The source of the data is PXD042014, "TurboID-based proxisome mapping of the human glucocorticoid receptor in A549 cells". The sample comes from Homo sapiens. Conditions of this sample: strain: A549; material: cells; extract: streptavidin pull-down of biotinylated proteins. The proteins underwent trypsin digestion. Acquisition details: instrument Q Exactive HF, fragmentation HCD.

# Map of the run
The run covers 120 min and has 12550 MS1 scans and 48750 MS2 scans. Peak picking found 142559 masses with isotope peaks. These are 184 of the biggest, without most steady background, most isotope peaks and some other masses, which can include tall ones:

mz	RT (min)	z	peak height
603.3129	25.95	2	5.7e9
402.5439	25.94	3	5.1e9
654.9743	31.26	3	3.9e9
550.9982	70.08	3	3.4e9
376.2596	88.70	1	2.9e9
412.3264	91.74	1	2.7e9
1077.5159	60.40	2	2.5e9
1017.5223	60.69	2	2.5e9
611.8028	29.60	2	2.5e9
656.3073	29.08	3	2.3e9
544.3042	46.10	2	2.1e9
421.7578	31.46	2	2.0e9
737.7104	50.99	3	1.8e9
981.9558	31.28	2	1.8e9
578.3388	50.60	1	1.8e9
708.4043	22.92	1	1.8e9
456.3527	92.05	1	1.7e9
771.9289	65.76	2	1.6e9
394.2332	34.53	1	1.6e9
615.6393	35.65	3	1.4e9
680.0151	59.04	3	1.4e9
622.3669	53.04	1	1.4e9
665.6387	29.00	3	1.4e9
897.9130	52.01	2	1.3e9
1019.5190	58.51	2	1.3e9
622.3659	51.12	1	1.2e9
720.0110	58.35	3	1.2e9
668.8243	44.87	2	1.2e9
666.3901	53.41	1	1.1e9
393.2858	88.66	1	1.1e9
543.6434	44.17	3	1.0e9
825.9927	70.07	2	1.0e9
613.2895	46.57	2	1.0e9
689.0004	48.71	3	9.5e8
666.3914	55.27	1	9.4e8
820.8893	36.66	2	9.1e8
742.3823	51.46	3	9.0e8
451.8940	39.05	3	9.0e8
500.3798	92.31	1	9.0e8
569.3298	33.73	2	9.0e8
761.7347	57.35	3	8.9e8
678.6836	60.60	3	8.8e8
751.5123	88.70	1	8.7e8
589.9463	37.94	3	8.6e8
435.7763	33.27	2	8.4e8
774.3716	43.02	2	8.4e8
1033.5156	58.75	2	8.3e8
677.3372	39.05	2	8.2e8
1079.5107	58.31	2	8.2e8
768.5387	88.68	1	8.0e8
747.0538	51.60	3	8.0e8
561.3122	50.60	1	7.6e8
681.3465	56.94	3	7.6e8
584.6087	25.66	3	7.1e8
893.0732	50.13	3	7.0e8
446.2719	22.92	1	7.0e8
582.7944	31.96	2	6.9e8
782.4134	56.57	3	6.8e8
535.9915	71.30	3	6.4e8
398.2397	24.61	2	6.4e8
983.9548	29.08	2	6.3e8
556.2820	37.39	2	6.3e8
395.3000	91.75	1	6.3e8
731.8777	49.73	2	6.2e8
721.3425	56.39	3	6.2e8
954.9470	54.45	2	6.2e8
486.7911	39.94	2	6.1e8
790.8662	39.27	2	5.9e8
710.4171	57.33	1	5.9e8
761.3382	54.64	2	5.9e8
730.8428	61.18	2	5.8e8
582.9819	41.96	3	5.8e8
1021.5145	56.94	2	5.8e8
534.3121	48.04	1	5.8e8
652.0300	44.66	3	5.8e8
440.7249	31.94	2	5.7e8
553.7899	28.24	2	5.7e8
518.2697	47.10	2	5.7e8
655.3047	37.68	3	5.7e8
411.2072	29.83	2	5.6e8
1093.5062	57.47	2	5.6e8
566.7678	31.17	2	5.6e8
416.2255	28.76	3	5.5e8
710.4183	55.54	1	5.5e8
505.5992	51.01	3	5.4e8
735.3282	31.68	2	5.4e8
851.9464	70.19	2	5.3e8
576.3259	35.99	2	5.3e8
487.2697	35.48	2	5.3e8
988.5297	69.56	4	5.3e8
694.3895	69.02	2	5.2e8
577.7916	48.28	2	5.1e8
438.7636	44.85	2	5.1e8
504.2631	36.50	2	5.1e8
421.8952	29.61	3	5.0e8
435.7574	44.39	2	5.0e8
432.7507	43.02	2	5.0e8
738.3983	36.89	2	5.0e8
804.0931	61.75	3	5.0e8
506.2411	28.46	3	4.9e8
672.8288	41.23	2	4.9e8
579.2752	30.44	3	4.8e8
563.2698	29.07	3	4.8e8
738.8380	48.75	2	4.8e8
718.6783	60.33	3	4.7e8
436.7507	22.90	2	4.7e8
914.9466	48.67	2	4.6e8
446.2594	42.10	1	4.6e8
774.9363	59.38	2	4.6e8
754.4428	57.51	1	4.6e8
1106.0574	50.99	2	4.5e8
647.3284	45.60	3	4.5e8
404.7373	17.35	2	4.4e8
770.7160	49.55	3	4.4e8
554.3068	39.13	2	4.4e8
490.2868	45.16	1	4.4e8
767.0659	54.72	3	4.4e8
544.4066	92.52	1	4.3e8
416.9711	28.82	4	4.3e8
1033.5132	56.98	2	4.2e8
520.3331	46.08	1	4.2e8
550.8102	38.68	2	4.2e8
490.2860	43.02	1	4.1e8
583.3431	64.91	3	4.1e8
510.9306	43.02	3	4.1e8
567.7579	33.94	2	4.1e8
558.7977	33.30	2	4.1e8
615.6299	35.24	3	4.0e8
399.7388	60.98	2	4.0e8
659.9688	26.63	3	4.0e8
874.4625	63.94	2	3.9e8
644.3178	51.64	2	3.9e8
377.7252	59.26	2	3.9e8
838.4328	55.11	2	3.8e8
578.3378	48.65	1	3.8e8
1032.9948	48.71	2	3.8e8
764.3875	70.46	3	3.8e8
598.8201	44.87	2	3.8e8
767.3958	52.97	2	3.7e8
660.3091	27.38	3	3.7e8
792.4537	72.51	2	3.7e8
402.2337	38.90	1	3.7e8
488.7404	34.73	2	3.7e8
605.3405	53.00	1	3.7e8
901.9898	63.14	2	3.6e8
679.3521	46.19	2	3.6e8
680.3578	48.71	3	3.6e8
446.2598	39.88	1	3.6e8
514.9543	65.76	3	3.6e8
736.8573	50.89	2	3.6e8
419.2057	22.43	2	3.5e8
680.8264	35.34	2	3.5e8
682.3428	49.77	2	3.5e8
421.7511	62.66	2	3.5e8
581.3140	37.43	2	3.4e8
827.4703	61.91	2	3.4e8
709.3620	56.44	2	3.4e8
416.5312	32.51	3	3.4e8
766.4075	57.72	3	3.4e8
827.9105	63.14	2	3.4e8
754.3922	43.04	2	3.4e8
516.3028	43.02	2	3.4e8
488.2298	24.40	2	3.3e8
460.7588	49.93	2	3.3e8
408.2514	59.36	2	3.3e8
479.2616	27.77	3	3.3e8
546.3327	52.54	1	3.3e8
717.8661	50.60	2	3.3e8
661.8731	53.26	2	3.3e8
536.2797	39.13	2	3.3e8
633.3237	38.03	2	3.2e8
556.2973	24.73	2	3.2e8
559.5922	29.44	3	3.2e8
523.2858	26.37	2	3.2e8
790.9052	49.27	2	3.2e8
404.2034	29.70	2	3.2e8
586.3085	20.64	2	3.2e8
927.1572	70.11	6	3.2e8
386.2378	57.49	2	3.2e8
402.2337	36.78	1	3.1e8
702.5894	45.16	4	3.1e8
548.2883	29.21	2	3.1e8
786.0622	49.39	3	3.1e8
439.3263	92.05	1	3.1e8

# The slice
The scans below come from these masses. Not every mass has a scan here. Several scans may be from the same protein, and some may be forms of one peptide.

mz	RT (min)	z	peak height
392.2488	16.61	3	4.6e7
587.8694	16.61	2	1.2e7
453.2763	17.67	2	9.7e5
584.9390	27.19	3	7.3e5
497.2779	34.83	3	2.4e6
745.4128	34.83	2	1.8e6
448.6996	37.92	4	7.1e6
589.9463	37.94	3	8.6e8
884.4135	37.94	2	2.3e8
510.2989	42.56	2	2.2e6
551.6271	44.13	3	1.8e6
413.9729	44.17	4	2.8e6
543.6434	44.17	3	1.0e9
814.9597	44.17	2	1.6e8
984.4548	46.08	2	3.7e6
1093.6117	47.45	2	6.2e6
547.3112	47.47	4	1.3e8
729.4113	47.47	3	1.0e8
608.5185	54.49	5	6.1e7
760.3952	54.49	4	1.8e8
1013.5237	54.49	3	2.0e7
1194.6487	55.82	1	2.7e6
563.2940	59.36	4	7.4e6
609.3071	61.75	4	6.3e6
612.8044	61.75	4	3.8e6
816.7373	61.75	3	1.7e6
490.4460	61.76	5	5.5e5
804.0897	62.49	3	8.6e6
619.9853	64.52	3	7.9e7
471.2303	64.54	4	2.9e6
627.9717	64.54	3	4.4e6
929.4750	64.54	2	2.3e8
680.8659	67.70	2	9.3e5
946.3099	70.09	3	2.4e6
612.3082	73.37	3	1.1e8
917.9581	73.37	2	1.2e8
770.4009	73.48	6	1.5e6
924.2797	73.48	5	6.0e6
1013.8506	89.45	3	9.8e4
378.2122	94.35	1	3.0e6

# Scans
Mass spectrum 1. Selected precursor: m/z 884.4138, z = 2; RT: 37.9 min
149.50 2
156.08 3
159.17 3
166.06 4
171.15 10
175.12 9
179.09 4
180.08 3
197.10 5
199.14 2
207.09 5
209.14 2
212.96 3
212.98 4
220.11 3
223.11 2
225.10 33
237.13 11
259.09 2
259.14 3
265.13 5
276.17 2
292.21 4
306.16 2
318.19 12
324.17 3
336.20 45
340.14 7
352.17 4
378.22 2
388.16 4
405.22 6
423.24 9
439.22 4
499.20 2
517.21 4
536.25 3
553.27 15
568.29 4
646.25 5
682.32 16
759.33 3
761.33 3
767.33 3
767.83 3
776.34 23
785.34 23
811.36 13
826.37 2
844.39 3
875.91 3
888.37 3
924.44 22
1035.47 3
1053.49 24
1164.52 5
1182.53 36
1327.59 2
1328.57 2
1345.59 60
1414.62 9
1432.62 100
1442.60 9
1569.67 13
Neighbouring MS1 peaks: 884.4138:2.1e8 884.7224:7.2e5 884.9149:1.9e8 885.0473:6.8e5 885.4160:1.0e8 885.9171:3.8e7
Annotated peaks: 175.12: y1; 276.17: y2; 553.27: y4; 682.32: y5; 811.36: y6; 924.44: y7; 1053.49: y8; 1182.53: y9; 1345.59: y10; 1432.62: y11; 1569.67: y12; 785.34: y12 2+; 199.14: b2; 336.20: b3; 423.24: b4; 844.39: b7; 259.14: y2-NH3; 536.25: y4-NH3; 1035.47: y8-H2O; 1164.52: y9-H2O; 1327.59: y10-H2O; 1328.57: y10-NH3; 1414.62: y11-H2O; 776.34: y12-H2O 2+; 318.19: b3-H2O; 405.22: b4-H2O; 568.29: b5-H2O; 826.37: b7-H2O; 171.15: a2; 197.10: int HS-CO; 207.09: int HS-H2O; 209.14: int VH-CO; 225.10: int HS; 237.13: int VH; 259.09: int EE; 306.16: int VHS-H2O; 324.17: int VHS; 388.16: int HSY; 517.21: int HSYE
Peptide: VVHSYEELEENYTR
Match probability: 99%

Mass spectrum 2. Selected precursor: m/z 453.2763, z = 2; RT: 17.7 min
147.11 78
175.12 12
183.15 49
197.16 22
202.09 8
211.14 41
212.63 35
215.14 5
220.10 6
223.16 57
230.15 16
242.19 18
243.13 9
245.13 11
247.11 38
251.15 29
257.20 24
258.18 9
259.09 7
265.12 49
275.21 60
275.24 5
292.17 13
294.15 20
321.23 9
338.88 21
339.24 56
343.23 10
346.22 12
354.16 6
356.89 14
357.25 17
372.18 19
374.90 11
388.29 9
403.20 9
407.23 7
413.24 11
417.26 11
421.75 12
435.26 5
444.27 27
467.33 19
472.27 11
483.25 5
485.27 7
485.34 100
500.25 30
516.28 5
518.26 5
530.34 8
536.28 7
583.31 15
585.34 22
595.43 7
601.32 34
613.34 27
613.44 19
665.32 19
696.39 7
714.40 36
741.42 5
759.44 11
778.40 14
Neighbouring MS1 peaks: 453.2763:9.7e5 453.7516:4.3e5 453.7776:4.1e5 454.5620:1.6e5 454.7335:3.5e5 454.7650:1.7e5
Annotated peaks: 147.11: y1; 275.21: y2; 388.29: y3; 485.34: y4; 613.44: y5; 518.26: b4; 759.44: b6; 257.20: y2-H2O; 258.18: y2-NH3; 467.33: y4-H2O; 403.20: b3-H2O; 500.25: b4-H2O; 613.34: b5-H2O; 265.12: a2; 444.27: prec-H2O 2+; 339.24: int KPI
Peptide: EYKPIKK
Match probability: 99%

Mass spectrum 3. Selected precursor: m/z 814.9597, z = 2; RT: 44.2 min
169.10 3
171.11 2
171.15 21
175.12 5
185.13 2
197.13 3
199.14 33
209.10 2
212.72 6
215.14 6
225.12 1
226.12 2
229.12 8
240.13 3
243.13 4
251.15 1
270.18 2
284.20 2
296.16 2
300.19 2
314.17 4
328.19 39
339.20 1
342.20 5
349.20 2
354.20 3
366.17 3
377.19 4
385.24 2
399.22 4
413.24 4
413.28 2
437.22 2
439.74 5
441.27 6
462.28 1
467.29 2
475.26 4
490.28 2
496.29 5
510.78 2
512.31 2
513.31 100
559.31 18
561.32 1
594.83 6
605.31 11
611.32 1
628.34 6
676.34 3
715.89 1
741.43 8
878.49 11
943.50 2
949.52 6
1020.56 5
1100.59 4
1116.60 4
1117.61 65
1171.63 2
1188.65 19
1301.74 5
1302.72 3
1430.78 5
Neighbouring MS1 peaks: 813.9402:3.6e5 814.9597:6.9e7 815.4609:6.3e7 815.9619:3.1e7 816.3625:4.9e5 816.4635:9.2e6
Annotated peaks: 175.12: y1; 513.31: y4; 628.34: y5; 741.43: y6; 878.49: y7; 439.74: y7 2+; 949.52: y8; 475.26: y8 2+; 1020.56: y9; 510.78: y9 2+; 1117.61: y10; 559.31: y10 2+; 1188.65: y11; 594.83: y11 2+; 1301.74: y12; 1430.78: y13; 715.89: y13 2+; 199.14: b2; 328.19: b3; 441.27: b4; 512.31: b5; 1116.60: b11; 496.29: y4-NH3; 611.32: y5-NH3; 1100.59: y10-NH3; 1171.63: y11-NH3; 171.15: a2; 300.19: a3; 169.10: int AP; 185.13: int IA; 209.10: int AH; 215.14: int EI-CO; 225.12: int EI-H2O; 226.12: int PQ; 229.12: int VE; 240.13: int APA; 243.13: int EI; 251.15: int HL; 296.16: int EIA-H2O; 314.17: int EIA; 339.20: int PQL; 342.20: int VEI; 366.17: int HLD; 377.19: int PAAH; 413.24: int VEIA; 437.22: int AHLD; 490.28: int PAAHL; 605.31: int PAAHLD
Peptide: VVEIAPAAHLDPQLR
Match probability: 99%

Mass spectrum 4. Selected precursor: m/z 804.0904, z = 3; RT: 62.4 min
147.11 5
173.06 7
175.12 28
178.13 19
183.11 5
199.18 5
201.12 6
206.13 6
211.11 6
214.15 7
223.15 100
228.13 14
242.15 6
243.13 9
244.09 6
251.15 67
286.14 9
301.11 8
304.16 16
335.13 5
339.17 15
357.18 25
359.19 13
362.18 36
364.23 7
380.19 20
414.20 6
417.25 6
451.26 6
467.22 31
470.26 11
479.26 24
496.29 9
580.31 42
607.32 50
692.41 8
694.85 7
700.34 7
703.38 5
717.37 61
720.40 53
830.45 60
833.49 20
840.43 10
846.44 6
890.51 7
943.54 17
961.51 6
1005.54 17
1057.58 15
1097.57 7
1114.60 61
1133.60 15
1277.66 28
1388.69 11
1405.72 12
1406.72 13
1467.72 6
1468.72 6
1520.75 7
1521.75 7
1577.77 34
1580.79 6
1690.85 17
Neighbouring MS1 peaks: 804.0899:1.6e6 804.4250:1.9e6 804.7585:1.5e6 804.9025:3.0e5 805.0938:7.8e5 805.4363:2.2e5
Annotated peaks: 175.12: y1; 304.16: y2; 467.22: y3; 580.31: y4; 717.37: y5; 359.19: y5 2+; 830.45: y6; 943.54: y7; 1057.58: y8; 1114.60: y9; 1277.66: y10; 1405.72: y11; 1520.75: y12; 1577.77: y13; 1690.85: y14; 251.15: b2; 380.19: b3; 479.26: b4; 607.32: b5; 720.40: b6; 833.49: b7; 417.25: b7 2+; 890.51: b8; 1005.54: b9; 1133.60: b10; 1467.72: b13; 700.34: y5-NH3; 1097.57: y9-NH3; 1388.69: y11-NH3; 694.85: y11-NH3 2+; 362.18: b3-H2O; 223.15: a2; 173.06: int GD; 214.15: int QI-CO; 228.13: int VQ; 242.15: int QI; 243.13: int IE; 244.09: int DQ; 286.14: int LGD; 301.11: int GDQ; 335.13: int YGN; 339.17: int EVQ-H2O; 357.18: int EVQ; 364.23: int ILH; 414.20: int LGDQ; 470.26: int IEVQ; 1406.72: y11 M+1; 1468.72: b13 M+1; 1521.75: y12 M+1
Peptide: HIEVQILGDQYGNILHLYER
Match probability: 99%

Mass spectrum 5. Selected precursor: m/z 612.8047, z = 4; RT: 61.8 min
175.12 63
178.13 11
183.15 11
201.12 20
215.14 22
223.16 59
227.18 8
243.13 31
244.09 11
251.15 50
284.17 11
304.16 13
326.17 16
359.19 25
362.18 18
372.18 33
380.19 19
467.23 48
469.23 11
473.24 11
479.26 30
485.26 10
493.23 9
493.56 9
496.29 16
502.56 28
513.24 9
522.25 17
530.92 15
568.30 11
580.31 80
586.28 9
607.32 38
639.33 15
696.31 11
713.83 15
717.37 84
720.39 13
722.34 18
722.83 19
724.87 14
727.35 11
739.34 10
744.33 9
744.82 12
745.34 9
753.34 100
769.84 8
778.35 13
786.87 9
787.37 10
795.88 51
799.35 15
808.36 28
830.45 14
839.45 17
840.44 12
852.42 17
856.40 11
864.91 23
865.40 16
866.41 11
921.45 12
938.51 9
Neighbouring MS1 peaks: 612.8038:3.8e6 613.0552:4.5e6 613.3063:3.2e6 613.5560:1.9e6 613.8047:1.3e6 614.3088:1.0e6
Compared with scan 4, this peptide measures about 37.94 Da heavier. Shared peaks include scan 4's b5, y1, y2, y3, y4, y5, y5 2+ and y6.
Annotated peaks: 175.12: y1; 304.16: y2; 467.23: y3; 580.31: y4; 717.37: y5; 359.19: y5 2+; 830.45: y6; 639.33: y10 2+; 808.36: y13 2+; 864.91: y14 2+; 921.45: y15 2+; 251.15: b2; 380.19: b3; 479.26: b4; 607.32: b5; 522.25: b9 2+; 586.28: b10 2+; 696.31: b12 2+; 753.34: b13 2+; 799.35: y13-H2O 2+; 856.40: y14-NH3 2+; 362.18: b3-H2O; 513.24: b9-H2O 2+; 744.33: b13-H2O 2+; 744.82: b13-NH3 2+; 223.16: a2; 215.14: int IE-CO; 227.18: int IL; 243.13: int IE
Peptide: HIEVQILGDQYGNILHLYER and a calcium ion in place of two protons (+37.947 Da), position not fixed by the fragments
Match probability: 90%

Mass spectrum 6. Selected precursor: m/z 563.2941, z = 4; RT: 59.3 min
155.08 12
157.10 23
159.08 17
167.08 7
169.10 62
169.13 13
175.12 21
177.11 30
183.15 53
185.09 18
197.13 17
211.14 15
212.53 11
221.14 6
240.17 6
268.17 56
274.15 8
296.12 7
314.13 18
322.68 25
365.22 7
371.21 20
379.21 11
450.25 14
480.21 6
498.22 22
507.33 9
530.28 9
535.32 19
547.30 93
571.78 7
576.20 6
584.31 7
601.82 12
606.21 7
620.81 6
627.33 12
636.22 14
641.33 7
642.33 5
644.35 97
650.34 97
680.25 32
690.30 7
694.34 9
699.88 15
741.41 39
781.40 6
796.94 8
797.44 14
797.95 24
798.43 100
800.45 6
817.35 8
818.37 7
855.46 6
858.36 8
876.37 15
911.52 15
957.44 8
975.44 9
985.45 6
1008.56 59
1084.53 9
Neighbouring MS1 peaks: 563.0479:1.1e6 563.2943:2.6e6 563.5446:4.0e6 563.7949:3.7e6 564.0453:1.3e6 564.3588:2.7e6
Annotated peaks: 175.12: y1; 379.21: y3; 450.25: y4; 547.30: y5; 274.15: y5 2+; 644.35: y6; 322.68: y6 2+; 741.41: y7; 371.21: y7 2+; 798.43: y8; 911.52: y9; 1008.56: y10; 855.46: y17 2+; 159.08: b2; 680.25: b7; 876.37: b9; 975.44: b10; 530.28: y5-NH3; 627.33: y6-NH3; 781.40: y8-NH3; 858.36: b9-H2O; 957.44: b10-H2O; 155.08: int GP; 157.10: int SP-CO; 167.08: int SP-H2O; 169.10: int PA; 169.13: int PV-CO; 183.15: int PI-CO; 185.09: int SP; 197.13: int PV; 211.14: int PI; 268.17: int VPA; 535.32: int PAVPIG
Peptide: ASPSPTDPVVPAVPIGPPPAGFR and an aluminium ion in place of three protons (+23.958 Da), position not fixed by the fragments
Match probability: 90%

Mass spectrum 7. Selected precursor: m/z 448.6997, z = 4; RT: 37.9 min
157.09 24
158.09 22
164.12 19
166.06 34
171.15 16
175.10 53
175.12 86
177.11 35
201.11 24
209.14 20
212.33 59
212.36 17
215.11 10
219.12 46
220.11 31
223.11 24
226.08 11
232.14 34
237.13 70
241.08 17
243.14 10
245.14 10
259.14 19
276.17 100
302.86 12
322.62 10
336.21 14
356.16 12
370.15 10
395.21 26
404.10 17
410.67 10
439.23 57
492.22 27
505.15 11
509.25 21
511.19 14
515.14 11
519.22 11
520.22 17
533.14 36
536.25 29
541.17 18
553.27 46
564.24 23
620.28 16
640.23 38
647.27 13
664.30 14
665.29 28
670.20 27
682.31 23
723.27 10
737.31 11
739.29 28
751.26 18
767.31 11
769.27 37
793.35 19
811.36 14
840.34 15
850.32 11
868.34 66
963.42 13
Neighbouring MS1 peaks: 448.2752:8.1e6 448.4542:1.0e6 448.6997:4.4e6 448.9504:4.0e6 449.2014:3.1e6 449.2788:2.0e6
Relative to scan 1, this peptide measures about 23.96 Da heavier. Shared peaks include scan 1's b3, y1, y2, y4, y5 and y6. Shifted by that mass: scan 1's b7 to 868.34.
Annotated peaks: 175.12: y1; 276.17: y2; 439.23: y3; 553.27: y4; 682.31: y5; 811.36: y6; 336.21: b3; 739.29: b6; 370.15: b6 2+; 868.34: b7; 158.09: y1-NH3; 259.14: y2-NH3; 536.25: y4-NH3; 664.30: y5-H2O; 665.29: y5-NH3; 793.35: y6-H2O; 850.32: b7-H2O; 963.42: b8-H2O; 171.15: a2; 840.34: a7; 404.10: int SYE[Cation:Al]; 533.14: int SYE[Cation:Al]E; 541.17: int HSYE[Cation:Al]
Peptide: VVHSYEELEENYTR + an aluminium ion in place of three protons (+23.958 Da) (site open)
Match probability: 90%

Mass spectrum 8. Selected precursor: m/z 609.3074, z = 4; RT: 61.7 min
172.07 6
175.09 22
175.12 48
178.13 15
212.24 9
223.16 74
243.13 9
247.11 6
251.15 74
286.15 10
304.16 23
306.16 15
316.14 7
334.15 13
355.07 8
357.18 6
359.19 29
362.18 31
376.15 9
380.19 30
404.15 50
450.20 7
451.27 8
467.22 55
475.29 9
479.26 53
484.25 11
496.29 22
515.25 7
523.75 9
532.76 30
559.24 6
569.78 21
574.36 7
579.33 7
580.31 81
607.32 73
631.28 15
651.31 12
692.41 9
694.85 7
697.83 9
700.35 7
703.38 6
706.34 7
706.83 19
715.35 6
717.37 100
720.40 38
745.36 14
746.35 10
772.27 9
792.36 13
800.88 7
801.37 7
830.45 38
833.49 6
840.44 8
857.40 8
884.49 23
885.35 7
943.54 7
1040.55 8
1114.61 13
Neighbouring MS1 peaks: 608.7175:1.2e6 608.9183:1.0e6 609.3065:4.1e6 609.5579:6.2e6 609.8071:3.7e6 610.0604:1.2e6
Against scan 4, this peptide measures about 23.95 Da heavier. Shared peaks include that scan's y2, y3, y4, y5, y5 2+, y6, y7 and y9.
Annotated peaks: 175.12: y1; 304.16: y2; 467.22: y3; 580.31: y4; 717.37: y5; 359.19: y5 2+; 830.45: y6; 943.54: y7; 1114.61: y9; 801.37: y13 2+; 251.15: b2; 380.19: b3; 479.26: b4; 607.32: b5; 720.40: b6; 833.49: b7; 515.25: b9 2+; 746.35: b13 2+; 286.15: y2-H2O; 450.20: y3-NH3; 700.35: y5-NH3; 1040.55: y8-NH3; 694.85: y11-NH3 2+; 792.36: y13-H2O 2+; 362.18: b3-H2O; 703.38: b6-NH3; 223.16: a2; 451.27: a4; 692.41: a6; 172.07: int GN; 243.13: int IE; 357.18: int EVQ
Peptide: HIEVQILGDQYGNILHLYER and an aluminium ion in place of three protons (+23.958 Da), position not fixed by the fragments
Match probability: 90%

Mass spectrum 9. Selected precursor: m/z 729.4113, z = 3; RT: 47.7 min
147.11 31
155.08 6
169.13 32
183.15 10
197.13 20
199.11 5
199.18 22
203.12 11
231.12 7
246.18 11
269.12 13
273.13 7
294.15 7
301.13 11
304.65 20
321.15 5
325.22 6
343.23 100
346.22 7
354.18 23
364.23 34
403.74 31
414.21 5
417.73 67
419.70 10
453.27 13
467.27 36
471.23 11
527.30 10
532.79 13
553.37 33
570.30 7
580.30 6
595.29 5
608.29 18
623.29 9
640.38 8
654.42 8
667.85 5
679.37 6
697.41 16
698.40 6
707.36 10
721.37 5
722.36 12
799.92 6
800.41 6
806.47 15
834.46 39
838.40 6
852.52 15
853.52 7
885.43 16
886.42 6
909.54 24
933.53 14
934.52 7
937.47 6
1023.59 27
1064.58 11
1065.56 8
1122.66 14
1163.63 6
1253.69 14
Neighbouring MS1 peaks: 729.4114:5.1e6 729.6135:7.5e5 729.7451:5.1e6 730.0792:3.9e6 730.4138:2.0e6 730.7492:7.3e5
Annotated peaks: 147.11: y1; 246.18: y2; 343.23: y3; 553.37: y5; 654.42: y6; 852.52: y8; 909.54: y9; 1023.59: y10; 1122.66: y11; 1253.69: y12; 364.23: b3; 527.30: b4; 640.38: b5; 697.41: b6; 834.46: b7; 417.73: b7 2+; 933.53: b8; 467.27: b8 2+; 1064.58: b9; 532.79: b9 2+; 1163.63: b10; 667.85: b12 2+; 325.22: y3-H2O; 346.22: b3-H2O; 199.18: a2; 806.47: a7; 155.08: int GP; 169.13: int PV-CO; 197.13: int PV; 199.11: int PT; 203.12: int VM-CO; 231.12: int VM; 269.12: int NGP; 273.13: int HY-CO; 301.13: int HY; 414.21: int LHY; 471.23: int HYLG
Peptide: LLHYLGHVMVNGPTTPIPVK
Match probability: 99%

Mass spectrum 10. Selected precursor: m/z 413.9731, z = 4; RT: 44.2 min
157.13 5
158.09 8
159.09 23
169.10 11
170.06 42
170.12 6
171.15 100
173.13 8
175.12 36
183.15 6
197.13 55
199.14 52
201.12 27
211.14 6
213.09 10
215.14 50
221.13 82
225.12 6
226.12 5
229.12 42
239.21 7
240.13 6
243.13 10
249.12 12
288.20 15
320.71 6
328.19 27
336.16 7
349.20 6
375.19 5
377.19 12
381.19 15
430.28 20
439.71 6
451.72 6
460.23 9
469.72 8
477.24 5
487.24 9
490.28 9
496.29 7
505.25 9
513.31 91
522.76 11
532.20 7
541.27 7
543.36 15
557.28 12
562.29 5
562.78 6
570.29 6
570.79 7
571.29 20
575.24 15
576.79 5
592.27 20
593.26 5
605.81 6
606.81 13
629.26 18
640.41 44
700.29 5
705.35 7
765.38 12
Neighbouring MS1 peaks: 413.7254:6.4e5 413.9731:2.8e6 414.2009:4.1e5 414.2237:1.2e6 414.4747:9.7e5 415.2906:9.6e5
Relative to scan 3, the neutral mass is about 23.96 Da heavier. Shared peaks include scan 3's b2, b3, y1 and y4. Moved by the same mass, divided by the ion's charge: that scan's y6 to 765.38, y7 2+ to 451.72, y8 2+ to 487.24, y9 2+ to 522.76, y10 2+ to 571.29.
Annotated peaks: 175.12: y1; 288.20: y2; 513.31: y4; 765.38: y6; 451.72: y7 2+; 487.24: y8 2+; 522.76: y9 2+; 571.29: y10 2+; 381.19: y10 3+; 606.81: y11 2+; 199.14: b2; 328.19: b3; 158.09: y1-NH3; 496.29: y4-NH3; 562.29: y10-H2O 2+; 562.78: y10-NH3 2+; 171.15: a2; 240.13: int APA; 377.19: int PAAH; 490.28: int PAAHL; 629.26: int PAAHLD[Cation:Al]
Peptide: VVEIAPAAHLDPQLR and an aluminium ion in place of three protons (+23.958 Da), position not fixed by the fragments
Match probability: 90%

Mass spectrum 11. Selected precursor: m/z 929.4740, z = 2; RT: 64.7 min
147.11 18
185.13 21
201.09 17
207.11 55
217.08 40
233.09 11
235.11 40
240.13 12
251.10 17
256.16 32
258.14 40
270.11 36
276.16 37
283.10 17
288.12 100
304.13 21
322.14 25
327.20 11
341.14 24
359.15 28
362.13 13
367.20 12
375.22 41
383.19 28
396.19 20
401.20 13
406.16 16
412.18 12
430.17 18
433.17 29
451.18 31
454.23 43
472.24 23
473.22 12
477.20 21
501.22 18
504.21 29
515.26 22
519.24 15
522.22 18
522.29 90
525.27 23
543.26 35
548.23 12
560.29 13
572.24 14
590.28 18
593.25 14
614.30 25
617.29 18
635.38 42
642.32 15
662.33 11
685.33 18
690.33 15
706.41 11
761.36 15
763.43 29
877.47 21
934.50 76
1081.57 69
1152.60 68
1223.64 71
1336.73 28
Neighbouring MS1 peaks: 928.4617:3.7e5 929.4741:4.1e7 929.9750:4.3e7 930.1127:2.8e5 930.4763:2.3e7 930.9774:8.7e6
Annotated peaks: 147.11: y1; 276.16: y2; 375.22: y3; 522.29: y4; 706.41: y6; 763.43: y7; 877.47: y8; 934.50: y9; 1081.57: y10; 1152.60: y11; 1223.64: y12; 1336.73: y13; 235.11: b2; 322.14: b3; 451.18: b4; 522.22: b5; 258.14: y2-H2O; 304.13: b3-H2O; 433.17: b4-H2O; 504.21: b5-H2O; 617.29: b6-H2O; 207.11: a2; 185.13: int AL; 201.09: int EA; 217.08: int SE; 233.09: int YS-H2O; 251.10: int YS; 256.16: int ALA; 270.11: int SEA-H2O; 288.12: int SEA; 327.20: int ALAA; 401.20: int SEAL
Peptide: AYSEALAAFGNGALFVEK
Match probability: 99%

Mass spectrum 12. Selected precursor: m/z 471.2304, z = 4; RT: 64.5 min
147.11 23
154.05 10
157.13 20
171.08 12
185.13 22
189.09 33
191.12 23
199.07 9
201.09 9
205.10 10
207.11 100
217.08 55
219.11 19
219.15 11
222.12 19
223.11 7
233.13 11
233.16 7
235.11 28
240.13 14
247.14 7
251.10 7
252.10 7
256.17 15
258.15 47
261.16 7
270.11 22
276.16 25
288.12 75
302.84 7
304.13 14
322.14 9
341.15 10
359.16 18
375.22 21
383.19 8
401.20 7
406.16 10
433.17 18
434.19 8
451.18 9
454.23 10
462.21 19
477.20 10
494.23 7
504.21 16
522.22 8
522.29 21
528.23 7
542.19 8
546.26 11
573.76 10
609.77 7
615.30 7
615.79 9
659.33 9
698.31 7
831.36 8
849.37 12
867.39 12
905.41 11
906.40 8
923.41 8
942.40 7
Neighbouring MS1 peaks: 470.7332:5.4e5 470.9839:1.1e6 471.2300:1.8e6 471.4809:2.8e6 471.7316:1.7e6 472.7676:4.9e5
Annotated peaks: none made
Peptide: unknown

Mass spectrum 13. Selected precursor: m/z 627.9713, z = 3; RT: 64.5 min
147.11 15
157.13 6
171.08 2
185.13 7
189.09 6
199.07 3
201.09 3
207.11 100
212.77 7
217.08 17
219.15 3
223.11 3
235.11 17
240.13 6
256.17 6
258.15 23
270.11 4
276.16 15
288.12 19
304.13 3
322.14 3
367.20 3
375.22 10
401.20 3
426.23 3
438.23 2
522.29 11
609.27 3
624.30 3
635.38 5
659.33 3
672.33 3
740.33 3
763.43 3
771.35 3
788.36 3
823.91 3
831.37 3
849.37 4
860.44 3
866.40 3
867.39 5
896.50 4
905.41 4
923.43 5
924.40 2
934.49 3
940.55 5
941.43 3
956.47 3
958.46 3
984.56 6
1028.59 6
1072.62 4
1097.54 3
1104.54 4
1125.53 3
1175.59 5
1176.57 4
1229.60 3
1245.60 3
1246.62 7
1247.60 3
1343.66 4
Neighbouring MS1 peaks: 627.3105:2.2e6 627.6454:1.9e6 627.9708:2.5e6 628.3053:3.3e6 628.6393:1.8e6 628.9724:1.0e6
Annotated peaks: none made
Peptide: no peptide assigned

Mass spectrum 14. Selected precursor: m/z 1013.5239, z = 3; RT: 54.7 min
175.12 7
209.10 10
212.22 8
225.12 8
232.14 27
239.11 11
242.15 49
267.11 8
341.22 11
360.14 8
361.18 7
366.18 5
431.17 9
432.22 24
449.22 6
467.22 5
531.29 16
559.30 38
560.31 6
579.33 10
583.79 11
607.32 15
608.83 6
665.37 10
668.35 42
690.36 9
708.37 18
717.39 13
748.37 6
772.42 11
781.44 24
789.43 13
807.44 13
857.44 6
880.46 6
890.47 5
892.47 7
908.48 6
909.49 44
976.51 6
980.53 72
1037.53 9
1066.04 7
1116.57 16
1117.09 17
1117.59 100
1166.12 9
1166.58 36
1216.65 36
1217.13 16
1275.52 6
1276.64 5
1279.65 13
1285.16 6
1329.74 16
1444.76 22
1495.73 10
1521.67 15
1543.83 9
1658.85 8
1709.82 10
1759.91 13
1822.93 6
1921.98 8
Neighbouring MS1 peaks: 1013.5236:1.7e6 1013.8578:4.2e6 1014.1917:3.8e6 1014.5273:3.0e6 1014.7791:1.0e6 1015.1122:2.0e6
Annotated peaks: 175.12: y1; 232.14: y2; 361.18: y3; 432.22: y4; 531.29: y5; 668.35: y6; 781.44: y7; 909.49: y8; 980.53: y9; 1117.59: y10; 559.30: y10 2+; 1216.65: y11; 608.83: y11 2+; 1329.74: y12; 665.37: y12 2+; 1444.76: y13; 1543.83: y14; 772.42: y14 2+; 1658.85: y15; 1759.91: y16; 880.46: y16 2+; 1066.04: y19 2+; 1116.57: y20 2+; 1285.16: y23 2+; 242.15: b2; 341.22: b3; 607.32: b5; 708.37: b6; 807.44: b7; 908.48: b8; 1037.53: b9; 1166.58: b10; 583.79: b10 2+; 1279.65: b11; 1495.73: b13; 748.37: b13 2+; 1709.82: b15; 1921.98: b17; 892.47: y8-NH3; 1276.64: y23-NH3 2+; 225.12: b2-NH3; 690.36: b6-H2O; 789.43: b7-H2O; 890.47: b8-H2O; 579.33: a5; 209.10: int HA; 239.11: int HT; 267.11: int EH; 360.14: int TEE; 366.18: int VEH; 467.22: int VEHT
Peptide: LQVEHTVTEEITDVDLVHAQIHVAEGR
Match probability: 99%

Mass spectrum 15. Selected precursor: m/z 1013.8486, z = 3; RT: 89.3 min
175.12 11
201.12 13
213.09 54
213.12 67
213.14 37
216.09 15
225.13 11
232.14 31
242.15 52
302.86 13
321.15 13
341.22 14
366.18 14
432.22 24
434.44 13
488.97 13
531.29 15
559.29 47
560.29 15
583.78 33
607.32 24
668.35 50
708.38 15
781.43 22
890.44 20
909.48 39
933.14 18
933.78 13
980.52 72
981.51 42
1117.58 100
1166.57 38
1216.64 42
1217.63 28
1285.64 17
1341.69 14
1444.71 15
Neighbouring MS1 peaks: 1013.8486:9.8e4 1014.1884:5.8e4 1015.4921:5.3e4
Annotated peaks: 175.12: y1; 232.14: y2; 432.22: y4; 531.29: y5; 668.35: y6; 781.43: y7; 909.48: y8; 980.52: y9; 1117.58: y10; 559.29: y10 2+; 1216.64: y11; 933.14: y25 3+; 242.15: b2; 341.22: b3; 607.32: b5; 708.38: b6; 1166.57: b10; 583.78: b10 2+; 225.13: b2-NH3; 201.12: int TV
Peptide: LQVEHTVTEEITDVDLVHAQIHVAEGR selected as M+1
Match probability: 30%

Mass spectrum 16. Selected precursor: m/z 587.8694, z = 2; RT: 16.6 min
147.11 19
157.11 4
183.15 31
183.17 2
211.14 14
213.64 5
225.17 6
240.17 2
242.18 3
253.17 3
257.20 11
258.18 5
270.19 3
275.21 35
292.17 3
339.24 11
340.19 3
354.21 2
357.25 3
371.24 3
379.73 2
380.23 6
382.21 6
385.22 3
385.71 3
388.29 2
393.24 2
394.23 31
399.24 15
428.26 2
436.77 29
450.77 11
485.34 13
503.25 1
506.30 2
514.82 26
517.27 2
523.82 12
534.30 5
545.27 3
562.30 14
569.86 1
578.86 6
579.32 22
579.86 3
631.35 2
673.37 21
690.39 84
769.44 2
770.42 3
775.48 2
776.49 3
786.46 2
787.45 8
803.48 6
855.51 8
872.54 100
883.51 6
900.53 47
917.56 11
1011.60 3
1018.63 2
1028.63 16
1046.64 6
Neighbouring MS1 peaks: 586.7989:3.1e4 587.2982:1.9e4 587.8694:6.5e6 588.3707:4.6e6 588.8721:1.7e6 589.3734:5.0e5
Compared with scan 2, the neutral mass is about 269.19 Da heavier. Recurring here: that scan's y1, y2, y3 and y4. Shifted by that mass: that scan's b4 to 787.45 (b6 here), b6 to 1028.63 (b8 here).
Annotated peaks: 147.11: y1; 275.21: y2; 388.29: y3; 485.34: y4; 1018.63: y8; 270.19: b2; 399.24: b3; 562.30: b4; 690.39: b5; 787.45: b6; 394.23: b6 2+; 900.53: b7; 450.77: b7 2+; 1028.63: b8; 514.82: b8 2+; 257.20: y2-H2O; 258.18: y2-NH3; 253.17: b2-NH3; 382.21: b3-NH3; 545.27: b4-NH3; 673.37: b5-NH3; 769.44: b6-H2O; 770.42: b6-NH3; 385.22: b6-H2O 2+; 385.71: b6-NH3 2+; 883.51: b7-NH3; 1011.60: b8-NH3; 506.30: b8-NH3 2+; 371.24: a3; 534.30: a4; 872.54: a7; 578.86: prec-H2O 2+; 183.15: int PI-CO; 211.14: int PI; 242.18: int IK; 292.17: int YK; 339.24: int KPI
Peptide: RLEYKPIKK
Match probability: 99%

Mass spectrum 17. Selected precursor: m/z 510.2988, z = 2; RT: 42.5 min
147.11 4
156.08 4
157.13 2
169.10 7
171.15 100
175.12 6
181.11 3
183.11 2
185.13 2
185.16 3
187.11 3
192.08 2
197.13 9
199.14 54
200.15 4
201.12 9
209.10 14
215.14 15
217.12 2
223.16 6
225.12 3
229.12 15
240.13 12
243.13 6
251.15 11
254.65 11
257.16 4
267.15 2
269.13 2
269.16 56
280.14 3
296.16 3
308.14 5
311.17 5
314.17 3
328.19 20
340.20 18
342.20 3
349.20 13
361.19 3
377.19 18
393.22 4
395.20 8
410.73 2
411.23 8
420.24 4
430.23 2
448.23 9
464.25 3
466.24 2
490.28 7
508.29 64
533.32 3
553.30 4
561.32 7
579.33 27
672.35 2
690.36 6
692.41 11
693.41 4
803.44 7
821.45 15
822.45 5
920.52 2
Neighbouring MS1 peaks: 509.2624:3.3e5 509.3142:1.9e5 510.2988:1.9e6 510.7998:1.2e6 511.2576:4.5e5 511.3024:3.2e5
Against scan 3, the neutral mass is about 609.32 Da lighter. Shared peaks include that scan's b2 and b3. Moved by the same mass, divided by the ion's charge: scan 3's y7 to 269.16 (y2 here), y8 to 340.20 (y3 here), y9 to 411.23 (y4 here), y10 to 508.29 (y5 here), y10 2+ to 254.65 (y5 2+ here).
Annotated peaks: 269.16: y2; 340.20: y3; 411.23: y4; 508.29: y5; 254.65: y5 2+; 579.33: y6; 692.41: y7; 821.45: y8; 920.52: y9; 199.14: b2; 328.19: b3; 251.15: y2-H2O; 803.44: y8-H2O; 171.15: a2; 157.13: int IA-CO; 169.10: int AP; 181.11: int AH-CO; 185.13: int IA; 201.12: int VE-CO; 209.10: int AH; 215.14: int EI-CO; 225.12: int EI-H2O; 229.12: int VE; 240.13: int APA; 243.13: int EI; 280.14: int AAH; 296.16: int EIA-H2O; 311.17: int APAA; 314.17: int EIA; 342.20: int VEI; 377.19: int PAAH
Peptide: VVEIAPAAHL
Match probability: 99%

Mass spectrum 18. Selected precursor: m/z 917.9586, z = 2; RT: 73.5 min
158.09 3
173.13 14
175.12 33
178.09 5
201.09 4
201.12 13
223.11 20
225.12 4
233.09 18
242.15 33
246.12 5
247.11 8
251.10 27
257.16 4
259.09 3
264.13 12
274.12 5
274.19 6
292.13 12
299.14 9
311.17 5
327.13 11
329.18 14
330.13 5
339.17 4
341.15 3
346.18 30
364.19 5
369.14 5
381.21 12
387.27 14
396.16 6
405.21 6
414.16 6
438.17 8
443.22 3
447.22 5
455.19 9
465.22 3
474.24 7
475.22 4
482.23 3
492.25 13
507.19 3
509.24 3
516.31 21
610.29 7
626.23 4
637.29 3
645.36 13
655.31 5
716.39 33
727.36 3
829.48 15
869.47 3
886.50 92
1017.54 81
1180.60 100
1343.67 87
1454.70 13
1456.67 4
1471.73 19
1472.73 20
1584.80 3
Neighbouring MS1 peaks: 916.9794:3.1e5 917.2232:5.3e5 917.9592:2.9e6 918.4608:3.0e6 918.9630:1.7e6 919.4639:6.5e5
Annotated peaks: 175.12: y1; 274.19: y2; 387.27: y3; 516.31: y4; 645.36: y5; 716.39: y6; 829.48: y7; 886.50: y8; 1017.54: y9; 1180.60: y10; 1343.67: y11; 1471.73: y12; 1584.80: y13; 251.10: b2; 364.19: b3; 492.25: b4; 655.31: b5; 158.09: y1-NH3; 257.16: y2-NH3; 869.47: y8-NH3; 1454.70: y12-NH3; 727.36: y12-H2O 2+; 233.09: b2-H2O; 346.18: b3-H2O; 474.24: b4-H2O; 475.22: b4-NH3; 637.29: b5-H2O; 223.11: a2; 173.13: int SL-CO; 201.09: int AE; 201.12: int SL; 242.15: int LQ; 259.09: int EE; 264.13: int QY-CO; 292.13: int QY; 299.14: int YY-CO; 311.17: int SLQ-H2O; 327.13: int YY; 329.18: int SLQ; 330.13: int AEE; 405.21: int LQY; 443.22: int LAEE; 455.19: int QYY; 465.22: int YMGL; 1472.73: y12 M+1
Peptide: YSLQYYMGLAEELVR
Match probability: 99%

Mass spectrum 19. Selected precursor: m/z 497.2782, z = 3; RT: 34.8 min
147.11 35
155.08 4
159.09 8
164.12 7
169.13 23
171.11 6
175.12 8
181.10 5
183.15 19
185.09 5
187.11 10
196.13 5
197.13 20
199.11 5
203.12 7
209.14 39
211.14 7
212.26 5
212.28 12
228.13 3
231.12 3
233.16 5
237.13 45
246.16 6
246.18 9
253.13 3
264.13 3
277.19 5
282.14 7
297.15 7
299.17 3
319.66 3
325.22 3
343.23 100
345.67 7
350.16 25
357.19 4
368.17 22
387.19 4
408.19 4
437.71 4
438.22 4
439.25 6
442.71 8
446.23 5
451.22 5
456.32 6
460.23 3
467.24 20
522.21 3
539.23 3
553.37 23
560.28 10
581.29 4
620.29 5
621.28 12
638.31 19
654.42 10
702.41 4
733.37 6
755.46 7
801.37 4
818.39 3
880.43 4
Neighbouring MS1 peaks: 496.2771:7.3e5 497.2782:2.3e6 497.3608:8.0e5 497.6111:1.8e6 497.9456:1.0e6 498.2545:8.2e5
Compared with scan 9, this peptide measures about 696.40 Da lighter. The peaks in common include scan 9's y1, y2, y3, y5 and y6. Moved by the same mass, divided by the ion's charge: scan 9's b8 to 237.13 (b2 here), b9 to 368.17 (b3 here), b10 to 467.24 (b4 here), b12 2+ to 319.66 (b6 2+ here).
Annotated peaks: 147.11: y1; 246.18: y2; 343.23: y3; 456.32: y4; 553.37: y5; 277.19: y5 2+; 654.42: y6; 755.46: y7; 237.13: b2; 368.17: b3; 467.24: b4; 581.29: b5; 638.31: b6; 319.66: b6 2+; 325.22: y3-H2O; 350.16: b3-H2O; 282.14: b5-H2O 2+; 620.29: b6-H2O; 621.28: b6-NH3; 818.39: b8-H2O; 460.23: b9-H2O 2+; 209.14: a2; 155.08: int GP; 169.13: int PV-CO; 171.11: int PT-CO; 181.10: int PT-H2O; 183.15: int PI-CO; 197.13: int PV; 199.11: int PT; 203.12: int VM-CO; 211.14: int PI; 231.12: int VM
Peptide: HVMVNGPTTPIPVK
Match probability: 99%

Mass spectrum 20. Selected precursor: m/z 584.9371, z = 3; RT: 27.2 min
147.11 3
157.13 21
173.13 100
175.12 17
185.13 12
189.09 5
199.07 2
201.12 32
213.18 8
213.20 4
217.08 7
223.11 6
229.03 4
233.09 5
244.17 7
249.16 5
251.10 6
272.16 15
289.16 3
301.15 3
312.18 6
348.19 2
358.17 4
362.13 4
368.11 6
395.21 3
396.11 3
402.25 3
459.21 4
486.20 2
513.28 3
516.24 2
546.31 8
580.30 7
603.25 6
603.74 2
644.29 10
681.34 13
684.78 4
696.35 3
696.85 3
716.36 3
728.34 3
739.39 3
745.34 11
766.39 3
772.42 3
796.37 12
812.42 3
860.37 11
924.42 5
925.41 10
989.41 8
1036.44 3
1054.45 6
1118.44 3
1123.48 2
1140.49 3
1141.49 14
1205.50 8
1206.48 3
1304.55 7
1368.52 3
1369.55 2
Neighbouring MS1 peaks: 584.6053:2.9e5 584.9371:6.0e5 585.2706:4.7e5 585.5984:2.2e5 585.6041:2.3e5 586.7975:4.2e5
Annotated peaks: 175.12: y1; 312.18: y2; 459.21: y3; 644.29: y5; 745.34: y6; 860.37: y7; 989.41: y8; 1118.44: y9; 1205.50: y10; 603.25: y10 2+; 1368.52: y11; 684.78: y11 2+; 201.12: b2; 272.16: b3; 395.21: y3-CH4SO; 580.30: y5-CH4SO; 681.34: y6-CH4SO; 796.37: y7-CH4SO; 925.41: y8-CH4SO; 486.20: y8-H2O 2+; 1054.45: y9-CH4SO; 1141.49: y10-CH4SO; 1304.55: y11-CH4SO; 173.13: a2; 244.17: a3; 157.13: int AI-CO; 185.13: int AI; 189.09: int SE-CO; 199.07: int SE-H2O; 217.08: int SE; 223.11: int YS-CO; 233.09: int YS-H2O; 251.10: int YS; 348.19: int AIY
Peptide: TVAIYSEQ[Deamidated]DTGQM[Oxidation]HR
Match probability: 90%

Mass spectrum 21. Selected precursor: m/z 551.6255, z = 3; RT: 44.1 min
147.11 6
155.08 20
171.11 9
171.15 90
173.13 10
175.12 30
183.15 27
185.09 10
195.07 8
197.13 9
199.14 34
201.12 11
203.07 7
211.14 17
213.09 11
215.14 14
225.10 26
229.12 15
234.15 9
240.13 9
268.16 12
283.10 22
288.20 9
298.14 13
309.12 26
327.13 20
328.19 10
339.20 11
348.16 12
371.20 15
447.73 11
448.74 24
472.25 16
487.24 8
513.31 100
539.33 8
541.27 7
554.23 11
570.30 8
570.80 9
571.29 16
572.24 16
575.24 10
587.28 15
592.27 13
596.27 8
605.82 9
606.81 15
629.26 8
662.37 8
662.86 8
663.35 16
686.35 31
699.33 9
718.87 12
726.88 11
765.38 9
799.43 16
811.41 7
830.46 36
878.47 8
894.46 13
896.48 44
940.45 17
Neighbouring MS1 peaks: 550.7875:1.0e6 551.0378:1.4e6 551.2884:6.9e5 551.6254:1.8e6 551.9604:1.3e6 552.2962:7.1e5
The same neutral mass as scan 10, at another charge and at about the same time. Recurring here: scan 10's b3, y1, y2, y4, y6, y8 2+, y10 2+ and y11 2+.
Annotated peaks: 175.12: y1; 288.20: y2; 513.31: y4; 765.38: y6; 487.24: y8 2+; 571.29: y10 2+; 606.81: y11 2+; 663.35: y12 2+; 199.14: b2; 328.19: b3; 718.87: y13-H2O 2+; 171.15: a2; 240.13: int APA; 339.20: int PQL
Peptide: VVEIAPAAHLDPQLR, carrying an aluminium ion in place of three protons (+23.958 Da) at an undetermined site
Match probability: 90%

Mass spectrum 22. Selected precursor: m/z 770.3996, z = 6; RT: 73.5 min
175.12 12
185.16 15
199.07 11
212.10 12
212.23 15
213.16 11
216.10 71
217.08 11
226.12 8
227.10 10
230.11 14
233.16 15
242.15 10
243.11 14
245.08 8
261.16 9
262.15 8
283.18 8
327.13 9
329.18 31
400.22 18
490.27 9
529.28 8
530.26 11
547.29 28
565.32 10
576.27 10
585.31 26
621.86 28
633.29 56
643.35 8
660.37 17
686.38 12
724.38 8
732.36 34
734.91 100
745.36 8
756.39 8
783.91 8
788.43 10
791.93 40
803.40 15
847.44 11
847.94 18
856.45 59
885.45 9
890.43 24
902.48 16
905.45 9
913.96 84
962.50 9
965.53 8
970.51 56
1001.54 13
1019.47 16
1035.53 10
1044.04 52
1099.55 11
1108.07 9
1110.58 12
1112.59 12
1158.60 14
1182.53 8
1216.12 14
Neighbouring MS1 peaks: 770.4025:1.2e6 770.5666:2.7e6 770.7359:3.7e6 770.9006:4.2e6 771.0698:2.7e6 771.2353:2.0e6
Annotated peaks: 175.12: y1; 585.31: y5; 565.32: y9 2+; 621.86: y10 2+; 686.38: y11 2+; 734.91: y12 2+; 490.27: y12 3+; 791.93: y13 2+; 856.45: y14 2+; 913.96: y15 2+; 970.51: y16 2+; 1044.04: y17 2+; 1108.07: y18 2+; 216.10: b2; 329.18: b3; 400.22: b4; 547.29: b5; 660.37: b6; 788.43: b7; 902.48: b8; 1001.54: b9; 724.38: y6-NH3; 965.53: y8-NH3; 1112.59: y9-NH3; 847.44: y14-H2O 2+; 847.94: y14-NH3 2+; 905.45: y15-NH3 2+; 1035.53: y17-NH3 2+; 1099.55: y18-NH3 2+; 199.07: b2-NH3; 529.28: b5-H2O; 530.26: b5-NH3; 885.45: b8-NH3; 185.16: int VL-CO; 212.10: int NP; 213.16: int VL; 217.08: int DT; 227.10: int PE; 230.11: int TQ; 233.16: int FL-CO; 242.15: int LQ; 243.11: int QN; 245.08: int DE; 261.16: int FL
Peptide: TNIAFLQNVLNNQQFLAGTVDTQFIDENPELFQLRPAQNR
Match probability: 99%

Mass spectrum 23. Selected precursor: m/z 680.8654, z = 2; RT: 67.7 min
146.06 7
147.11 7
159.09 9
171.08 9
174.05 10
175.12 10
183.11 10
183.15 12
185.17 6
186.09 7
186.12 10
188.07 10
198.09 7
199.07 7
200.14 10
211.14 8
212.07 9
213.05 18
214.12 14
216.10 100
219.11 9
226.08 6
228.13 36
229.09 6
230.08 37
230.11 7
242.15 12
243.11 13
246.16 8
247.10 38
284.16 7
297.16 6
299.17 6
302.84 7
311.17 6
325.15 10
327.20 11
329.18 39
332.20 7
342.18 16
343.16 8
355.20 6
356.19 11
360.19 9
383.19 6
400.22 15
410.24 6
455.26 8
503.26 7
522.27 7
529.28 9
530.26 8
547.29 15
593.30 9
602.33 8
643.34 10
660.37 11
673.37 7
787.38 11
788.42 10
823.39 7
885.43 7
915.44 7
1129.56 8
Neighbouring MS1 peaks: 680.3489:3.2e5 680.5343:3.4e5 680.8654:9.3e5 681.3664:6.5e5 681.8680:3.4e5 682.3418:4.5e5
Against scan 22, the neutral mass is about 3256.64 Da lighter. Recurring here: that scan's b2, b3, b4, b5 and b6.
Annotated peaks: 247.10: y2; 360.19: y3; 216.10: b2; 329.18: b3; 400.22: b4; 547.29: b5; 660.37: b6; 229.09: y2-H2O; 230.08: y2-NH3; 342.18: y3-H2O; 343.16: y3-NH3; 198.09: b2-H2O; 199.07: b2-NH3; 311.17: b3-H2O; 383.19: b4-NH3; 529.28: b5-H2O; 530.26: b5-NH3; 643.34: b6-NH3; 186.12: int NV-CO; 200.14: int NI-CO; 214.12: int NV; 219.11: int AF; 228.13: int NI; 242.15: int LQ; 243.11: int QN; 299.17: int NIA; 327.20: int NVL; 332.20: int IAF; 356.19: int LQN; 455.26: int LQNV
Peptide: TNIAFLQNVLNN
Match probability: 98%

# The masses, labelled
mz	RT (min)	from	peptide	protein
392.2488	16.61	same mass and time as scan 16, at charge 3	RLEYKPIKK	PC
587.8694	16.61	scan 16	RLEYKPIKK	PC
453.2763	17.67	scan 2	EYKPIKK	PC
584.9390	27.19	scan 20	TVAIYSEQ[Deamidated]DTGQM[Oxidation]HR	PC
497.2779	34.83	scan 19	HVMVNGPTTPIPVK	PC
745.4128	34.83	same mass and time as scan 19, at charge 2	HVMVNGPTTPIPVK	PC
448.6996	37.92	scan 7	VVHSYEELEENYTR with an aluminium ion in place of three protons (+23.958 Da) (unlocalised)	PC
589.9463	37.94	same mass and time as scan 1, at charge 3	VVHSYEELEENYTR	PC
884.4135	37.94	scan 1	VVHSYEELEENYTR	PC
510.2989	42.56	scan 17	VVEIAPAAHL	PC
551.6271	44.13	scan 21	VVEIAPAAHLDPQLR, carrying an aluminium ion in place of three protons (+23.958 Da) at an undetermined site	PC
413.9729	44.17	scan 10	VVEIAPAAHLDPQLR plus an aluminium ion in place of three protons (+23.958 Da), site not determined	PC
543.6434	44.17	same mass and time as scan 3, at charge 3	VVEIAPAAHLDPQLR	PC
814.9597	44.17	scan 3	VVEIAPAAHLDPQLR	PC
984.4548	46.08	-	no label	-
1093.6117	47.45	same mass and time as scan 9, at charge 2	LLHYLGHVMVNGPTTPIPVK	PC
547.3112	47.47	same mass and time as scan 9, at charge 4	LLHYLGHVMVNGPTTPIPVK	PC
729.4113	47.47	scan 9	LLHYLGHVMVNGPTTPIPVK	PC
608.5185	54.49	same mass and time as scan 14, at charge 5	LQVEHTVTEEITDVDLVHAQIHVAEGR	PC
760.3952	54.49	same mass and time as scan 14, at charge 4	LQVEHTVTEEITDVDLVHAQIHVAEGR	PC
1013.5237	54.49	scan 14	LQVEHTVTEEITDVDLVHAQIHVAEGR	PC
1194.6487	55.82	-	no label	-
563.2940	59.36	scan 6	ASPSPTDPVVPAVPIGPPPAGFR with an aluminium ion in place of three protons (+23.958 Da); the site is not settled	PC
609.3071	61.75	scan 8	HIEVQILGDQYGNILHLYER plus an aluminium ion in place of three protons (+23.958 Da), site not determined	PC
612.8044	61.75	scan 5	HIEVQILGDQYGNILHLYER with a calcium ion in place of two protons (+37.947 Da) (unlocalised)	PC
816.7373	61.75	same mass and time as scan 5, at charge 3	HIEVQILGDQYGNILHLYER with a calcium ion in place of two protons (+37.947 Da); the site is not settled	PC
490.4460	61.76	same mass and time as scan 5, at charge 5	HIEVQILGDQYGNILHLYER and a calcium ion in place of two protons (+37.947 Da), position not fixed by the fragments	PC
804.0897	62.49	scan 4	HIEVQILGDQYGNILHLYER	PC
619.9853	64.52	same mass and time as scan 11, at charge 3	AYSEALAAFGNGALFVEK	PC
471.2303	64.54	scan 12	no label	-
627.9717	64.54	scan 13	no label	-
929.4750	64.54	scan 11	AYSEALAAFGNGALFVEK	PC
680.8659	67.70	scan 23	TNIAFLQNVLNN	PC
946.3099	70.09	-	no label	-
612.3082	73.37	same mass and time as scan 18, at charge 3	YSLQYYMGLAEELVR	PC
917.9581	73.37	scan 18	YSLQYYMGLAEELVR	PC
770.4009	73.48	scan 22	TNIAFLQNVLNNQQFLAGTVDTQFIDENPELFQLRPAQNR	PC
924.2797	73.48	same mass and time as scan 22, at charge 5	TNIAFLQNVLNNQQFLAGTVDTQFIDENPELFQLRPAQNR	PC
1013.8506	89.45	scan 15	LQVEHTVTEEITDVDLVHAQIHVAEGR selected as M+1 (only a guess)	PC, if the peptide is right
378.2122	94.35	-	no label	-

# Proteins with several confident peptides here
- Scans 1, 2, 3, 4, 5, 6, 7, 8, 9, 10, 11, 14, 16, 17, 18, 19, 20, 21, 22 and 23: 15 peptides of Pyruvate carboxylase, mitochondrial (PC, P11498). These scans cover residues 31-39, 63-77, 206-237, 244-263, 274-288, 329-355, 457-496, 500-542 and 718-732 of its 1178 residues. Scan 15 may belong here too.